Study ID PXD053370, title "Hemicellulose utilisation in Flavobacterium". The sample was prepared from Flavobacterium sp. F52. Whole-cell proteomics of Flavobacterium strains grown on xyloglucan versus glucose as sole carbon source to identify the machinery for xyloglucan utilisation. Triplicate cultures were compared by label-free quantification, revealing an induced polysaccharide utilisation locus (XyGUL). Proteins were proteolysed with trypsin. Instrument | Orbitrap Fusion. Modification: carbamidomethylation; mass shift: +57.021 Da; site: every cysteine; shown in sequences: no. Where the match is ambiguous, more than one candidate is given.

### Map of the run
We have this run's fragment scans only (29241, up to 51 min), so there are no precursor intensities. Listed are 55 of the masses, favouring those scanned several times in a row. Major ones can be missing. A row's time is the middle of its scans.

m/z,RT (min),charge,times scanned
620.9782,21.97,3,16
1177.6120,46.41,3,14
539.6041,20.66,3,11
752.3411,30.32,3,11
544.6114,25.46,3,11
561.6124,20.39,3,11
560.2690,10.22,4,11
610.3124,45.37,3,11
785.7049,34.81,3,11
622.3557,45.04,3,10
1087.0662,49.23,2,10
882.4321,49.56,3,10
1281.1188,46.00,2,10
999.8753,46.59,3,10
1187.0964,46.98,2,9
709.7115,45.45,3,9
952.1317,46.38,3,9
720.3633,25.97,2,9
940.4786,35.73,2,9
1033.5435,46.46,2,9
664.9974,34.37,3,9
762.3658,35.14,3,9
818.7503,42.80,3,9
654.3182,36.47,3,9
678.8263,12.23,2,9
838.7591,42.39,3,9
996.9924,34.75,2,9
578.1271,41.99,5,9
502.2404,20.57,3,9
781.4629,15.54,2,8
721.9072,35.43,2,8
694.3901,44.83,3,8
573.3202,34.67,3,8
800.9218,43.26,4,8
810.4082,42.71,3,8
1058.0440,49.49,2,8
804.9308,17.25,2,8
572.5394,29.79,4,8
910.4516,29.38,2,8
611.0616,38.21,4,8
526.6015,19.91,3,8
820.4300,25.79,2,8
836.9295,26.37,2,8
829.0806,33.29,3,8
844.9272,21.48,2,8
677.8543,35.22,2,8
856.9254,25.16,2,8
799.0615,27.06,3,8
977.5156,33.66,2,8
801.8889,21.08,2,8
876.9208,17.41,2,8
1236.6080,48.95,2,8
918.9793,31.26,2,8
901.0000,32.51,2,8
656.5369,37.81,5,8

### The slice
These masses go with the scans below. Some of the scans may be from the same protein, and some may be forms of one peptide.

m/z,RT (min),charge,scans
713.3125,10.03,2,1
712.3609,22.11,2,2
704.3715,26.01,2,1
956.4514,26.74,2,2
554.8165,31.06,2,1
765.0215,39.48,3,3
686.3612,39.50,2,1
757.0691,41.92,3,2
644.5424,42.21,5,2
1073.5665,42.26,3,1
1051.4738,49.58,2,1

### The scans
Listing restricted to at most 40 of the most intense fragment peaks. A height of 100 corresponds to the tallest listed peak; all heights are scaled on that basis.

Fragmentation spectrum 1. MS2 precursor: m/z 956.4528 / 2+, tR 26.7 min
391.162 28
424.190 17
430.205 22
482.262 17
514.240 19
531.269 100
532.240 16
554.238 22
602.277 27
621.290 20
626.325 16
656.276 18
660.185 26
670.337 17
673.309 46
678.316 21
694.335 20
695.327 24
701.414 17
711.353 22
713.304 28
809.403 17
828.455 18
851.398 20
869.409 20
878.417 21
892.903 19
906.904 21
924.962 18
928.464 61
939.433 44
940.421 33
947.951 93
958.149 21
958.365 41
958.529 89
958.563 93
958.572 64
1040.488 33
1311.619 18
Possible identities:
  KADTDAAAQFGAAYPMGAR 0.90
Peak annotations: 514.240: y5-NH3, 531.269: y5, 602.277: b6, 656.276: b7-NH3, 673.309: b7, 694.335: y6, 869.409: b18^2+, 947.951: p-NH3^2+, 1040.488: y10

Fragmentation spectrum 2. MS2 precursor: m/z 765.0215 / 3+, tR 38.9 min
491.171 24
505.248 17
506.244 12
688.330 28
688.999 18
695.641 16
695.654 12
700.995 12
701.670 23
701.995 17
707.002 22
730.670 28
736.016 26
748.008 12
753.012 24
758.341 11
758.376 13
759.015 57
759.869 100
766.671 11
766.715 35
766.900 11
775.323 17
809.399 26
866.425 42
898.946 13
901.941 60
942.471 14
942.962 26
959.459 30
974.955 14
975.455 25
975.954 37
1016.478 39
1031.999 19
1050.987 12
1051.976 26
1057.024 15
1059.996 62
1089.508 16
Possible identities:
  SSSNDANVPHFYGDLALN[Deamidated]GWK 0.85
Peak annotations: 491.171: b5, 707.002: y19^3+, 759.015: p-H2O^3+, 759.869: y13^2+, 775.323: b8, 809.399: y14^2+, 866.425: y15^2+, 901.941: y16^2+, 959.459: y17^2+, 1016.478: y18^2+, 1050.987: y19-H2O^2+, 1059.996: y19^2+

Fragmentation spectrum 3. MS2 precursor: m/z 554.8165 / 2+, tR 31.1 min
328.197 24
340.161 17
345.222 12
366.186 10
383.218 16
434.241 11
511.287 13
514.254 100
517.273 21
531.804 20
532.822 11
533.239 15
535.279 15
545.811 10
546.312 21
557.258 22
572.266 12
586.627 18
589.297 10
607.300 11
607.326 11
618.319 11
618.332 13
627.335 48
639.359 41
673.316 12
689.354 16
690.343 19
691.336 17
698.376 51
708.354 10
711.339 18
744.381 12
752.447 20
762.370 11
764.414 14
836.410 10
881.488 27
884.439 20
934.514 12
Possible identities:
  AREIFFLGR 0.99
Peak annotations: 328.197: y3-NH3, 340.161: b3-NH3, 345.222: y3, 545.811: p-H2O^2+, 546.312: p-NH3^2+, 639.359: y5, 752.447: y6, 764.414: b6, 881.488: y7, 934.514: b8

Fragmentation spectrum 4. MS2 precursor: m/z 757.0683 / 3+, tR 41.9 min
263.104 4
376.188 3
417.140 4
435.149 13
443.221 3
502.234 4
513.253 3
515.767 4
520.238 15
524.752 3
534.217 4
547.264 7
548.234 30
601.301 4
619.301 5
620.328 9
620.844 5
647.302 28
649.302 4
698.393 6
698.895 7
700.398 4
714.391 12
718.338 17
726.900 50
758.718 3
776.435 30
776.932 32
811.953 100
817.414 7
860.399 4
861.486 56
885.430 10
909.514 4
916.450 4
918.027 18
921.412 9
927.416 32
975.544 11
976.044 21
Possible identities:
  GDFDLVAVGRPLLSDPNWVAK 0.99
Peak annotations: 263.104: internal DF, 376.188: internal FDL, 417.140: b4-H2O, 435.149: b4, 515.767: b10^2+, 520.238: a5, 548.234: b5, 647.302: b6, 698.393: y12^2+, 698.895: y12^2+ 13C, 714.391: y6, 718.338: b7, 726.900: y13^2+, 776.435: y14^2+, 776.932: y14^2+ 13C, 811.953: y15^2+, 817.414: b8, 861.486: y16^2+, 909.514: y17-NH3^2+, 916.450: y8, 918.027: y17^2+, 975.544: y18^2+, 976.044: y18^2+ 13C

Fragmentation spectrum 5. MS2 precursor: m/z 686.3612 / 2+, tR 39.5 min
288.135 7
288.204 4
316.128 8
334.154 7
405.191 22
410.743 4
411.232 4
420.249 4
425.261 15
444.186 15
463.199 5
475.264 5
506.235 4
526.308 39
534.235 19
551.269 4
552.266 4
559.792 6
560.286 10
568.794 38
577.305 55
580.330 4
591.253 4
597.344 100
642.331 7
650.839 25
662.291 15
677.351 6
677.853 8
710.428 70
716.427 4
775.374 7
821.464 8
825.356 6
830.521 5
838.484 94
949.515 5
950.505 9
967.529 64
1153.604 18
Possible identities:
  AFWEQIATHLR 0.99
Peak annotations: 288.135: internal WE-CO, 288.204: y2, 316.128: internal WE, 334.154: internal FW, 405.191: b3, 410.743: y7-H2O^2+, 411.232: y7-NH3^2+, 425.261: y3, 444.186: internal WEQ, 463.199: internal FWE, 475.264: y8-H2O^2+, 506.235: a4, 526.308: y4, 534.235: b4, 568.794: y9-NH3^2+, 577.305: y9^2+, 591.253: internal FWEQ, 597.344: y5, 642.331: y10-NH3^2+, 650.839: y10^2+, 662.291: b5, 677.351: p-H2O^2+, 677.853: p-NH3^2+, 710.428: y6, 775.374: b6, 821.464: y7-NH3, 838.484: y7, 949.515: y8-H2O, 950.505: y8-NH3, 967.529: y8, 1153.604: y9

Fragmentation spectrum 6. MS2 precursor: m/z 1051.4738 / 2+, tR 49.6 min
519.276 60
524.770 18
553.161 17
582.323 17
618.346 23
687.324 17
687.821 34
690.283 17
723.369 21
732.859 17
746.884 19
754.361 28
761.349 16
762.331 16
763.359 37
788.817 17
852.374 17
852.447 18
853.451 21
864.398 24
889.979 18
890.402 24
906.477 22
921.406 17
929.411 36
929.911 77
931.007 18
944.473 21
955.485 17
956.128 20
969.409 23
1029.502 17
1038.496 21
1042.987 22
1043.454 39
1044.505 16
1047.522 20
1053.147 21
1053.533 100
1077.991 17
Possible identities:
  MIMGEQATDSGEFSVGDTVK 0.90
Peak annotations: 519.276: y5, 618.346: y6, 690.283: b6, 852.447: y8, 929.411: y18^2+, 929.911: y18^2+ 13C, 1038.496: y10

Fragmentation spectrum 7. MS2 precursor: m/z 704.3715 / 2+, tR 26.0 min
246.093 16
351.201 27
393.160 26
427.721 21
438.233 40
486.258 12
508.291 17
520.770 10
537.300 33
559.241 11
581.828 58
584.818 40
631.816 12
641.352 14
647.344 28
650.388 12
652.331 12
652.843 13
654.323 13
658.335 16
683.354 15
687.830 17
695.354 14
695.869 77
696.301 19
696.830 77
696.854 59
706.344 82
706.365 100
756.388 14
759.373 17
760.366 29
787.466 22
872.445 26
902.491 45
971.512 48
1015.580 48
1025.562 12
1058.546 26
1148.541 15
Possible identities:
  NMFLDKEGNVIK 0.90
Peak annotations: 246.093: b2, 393.160: b3, 486.258: internal LDKE, 508.291: y9^2+, 581.828: y10^2+, 647.344: y11^2+, 787.466: y7, 902.491: y8, 1015.580: y9, 1148.541: b10
Another precursor seems to contribute: REGTDVTIVSFGK, charge 2, m/z 704.87; its peaks: 351.201: y3, 438.233: y4, 537.300: y5, 650.388: y6, 872.445: b8, 971.512: b9, 1058.546: b10

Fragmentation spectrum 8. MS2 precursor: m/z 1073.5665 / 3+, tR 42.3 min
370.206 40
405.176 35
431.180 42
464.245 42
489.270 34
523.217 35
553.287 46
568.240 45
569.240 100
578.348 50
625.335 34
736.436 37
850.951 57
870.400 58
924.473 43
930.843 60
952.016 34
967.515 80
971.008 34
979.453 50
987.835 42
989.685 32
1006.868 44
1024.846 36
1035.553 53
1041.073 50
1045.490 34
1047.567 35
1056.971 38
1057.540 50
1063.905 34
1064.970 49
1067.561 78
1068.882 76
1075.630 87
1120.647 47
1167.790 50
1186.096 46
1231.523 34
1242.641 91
Possible identities:
  DSEVHPNTVPIILGLDVTGSMGHIPHELIK 0.60
Peak annotations: 431.180: b4, 568.240: b5, 736.436: y6, 850.951: b16^2+, 971.008: b19-NH3^2+, 979.453: b9, 1067.561: p-H2O^3+

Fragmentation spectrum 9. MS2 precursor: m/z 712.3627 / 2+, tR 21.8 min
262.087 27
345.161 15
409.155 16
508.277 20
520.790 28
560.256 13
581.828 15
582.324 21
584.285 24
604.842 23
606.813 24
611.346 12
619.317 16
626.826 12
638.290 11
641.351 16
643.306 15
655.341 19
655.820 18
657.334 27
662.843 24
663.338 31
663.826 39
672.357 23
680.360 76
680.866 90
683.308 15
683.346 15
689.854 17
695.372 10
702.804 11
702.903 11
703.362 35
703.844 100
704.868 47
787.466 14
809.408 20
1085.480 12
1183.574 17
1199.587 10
Relative to scan 7, the neutral mass is about 15.98 Da heavier. Recurring here: that scan's y7 and y10^2+. Shifted by that mass, divided by the ion's charge: that scan's y11^2+ to 655.341.
Possible identities:
  NM[Oxidation]FLDKEGNVIK 0.90
Peak annotations: 262.087: b2, 409.155: b3, 581.828: y10^2+, 582.324: y10^2+ 13C, 641.351: y6-H2O, 655.341: y11^2+, 703.362: p-H2O^2+, 703.844: p-NH3^2+, 787.466: y7

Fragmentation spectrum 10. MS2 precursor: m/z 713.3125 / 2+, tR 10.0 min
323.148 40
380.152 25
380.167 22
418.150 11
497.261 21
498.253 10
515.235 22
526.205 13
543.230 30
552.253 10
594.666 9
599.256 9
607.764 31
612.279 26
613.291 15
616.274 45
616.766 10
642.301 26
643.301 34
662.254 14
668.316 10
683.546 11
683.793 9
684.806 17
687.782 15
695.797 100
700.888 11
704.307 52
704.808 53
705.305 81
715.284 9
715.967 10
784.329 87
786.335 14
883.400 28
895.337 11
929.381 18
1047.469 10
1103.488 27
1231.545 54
Possible identities:
  GHQGYVGDDGQHR 0.99
Peak annotations: 323.148: b3, 380.167: b4, 497.261: y4, 515.235: a5, 526.205: b5-NH3, 543.230: b5, 552.253: y10^2+, 607.764: y11-NH3^2+, 612.279: y5, 616.274: y11^2+, 642.301: b6, 684.806: y12^2+, 704.307: p-H2O^2+, 704.808: p-NH3^2+, 705.305: p-NH3^2+ 13C, 784.329: y7, 883.400: y8, 929.381: b9, 1103.488: y10, 1231.545: y11

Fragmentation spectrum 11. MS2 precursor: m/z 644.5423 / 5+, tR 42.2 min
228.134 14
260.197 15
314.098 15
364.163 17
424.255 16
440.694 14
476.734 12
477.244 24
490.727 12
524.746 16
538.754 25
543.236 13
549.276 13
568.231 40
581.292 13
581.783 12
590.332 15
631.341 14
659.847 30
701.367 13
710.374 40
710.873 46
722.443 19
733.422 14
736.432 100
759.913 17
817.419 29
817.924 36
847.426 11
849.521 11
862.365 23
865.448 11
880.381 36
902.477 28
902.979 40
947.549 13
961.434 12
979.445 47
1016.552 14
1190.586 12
Possible identities:
  DSEVHPNTVPIILGLDVTGSMGHIPHELIK 0.90
Peak annotations: 260.197: y2, 314.098: b3-H2O, 364.163: internal PHE, 440.694: b8^2+, 477.244: internal IPHE, 538.754: b10^2+, 568.231: b5, 590.332: internal PHELI, 631.341: y11^2+, 659.847: y12^2+, 701.367: y13-H2O^2+, 710.374: y13^2+, 710.873: y13^2+ 13C, 736.432: y6, 759.913: y14^2+, 817.419: y15^2+, 817.924: y15^2+ 13C, 849.521: y7, 862.365: b8-H2O, 865.448: y16-NH3^2+, 880.381: b8, 902.477: y17^2+, 902.979: y17^2+ 13C, 961.434: b9-H2O, 979.445: b9

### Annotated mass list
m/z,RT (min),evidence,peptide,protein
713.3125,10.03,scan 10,GHQGYVGDDGQHR,menB
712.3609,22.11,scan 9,NM[Oxidation]FLDKEGNVIK,-
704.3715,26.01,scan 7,NMFLDKEGNVIK,-
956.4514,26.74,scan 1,KADTDAAAQFGAAYPMGAR,-
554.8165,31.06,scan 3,AREIFFLGR,menB
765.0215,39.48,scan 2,SSSNDANVPHFYGDLALN[Deamidated]GWK,NADH:flavin oxidoreductase (A0A444VZX7)
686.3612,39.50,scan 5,AFWEQIATHLR,Putative endoglucanase/xyloglucanase (A0A444W0R1)
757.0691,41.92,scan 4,GDFDLVAVGRPLLSDPNWVAK,NADH:flavin oxidoreductase (A0A444VZX7)
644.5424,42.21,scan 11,DSEVHPNTVPIILGLDVTGSMGHIPHELIK,-
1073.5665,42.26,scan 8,DSEVHPNTVPIILGLDVTGSMGHIPHELIK (uncertain),-
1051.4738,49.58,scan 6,MIMGEQATDSGEFSVGDTVK,-

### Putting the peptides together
- Scans 2 and 4: 2 peptides of NADH:flavin oxidoreductase (NU08_1961, A0A444VZX7, Flavobacterium anhuiense). These scans cover residues 66-86 and 325-345 of its 368 residues.
- Scans 3 and 10: 2 peptides of 1,4-dihydroxy-2-naphthoyl-CoA synthase (menB, A0A444VYV8, Flavobacterium anhuiense). These scans cover residues 84-96 and 172-180 of its 277 residues.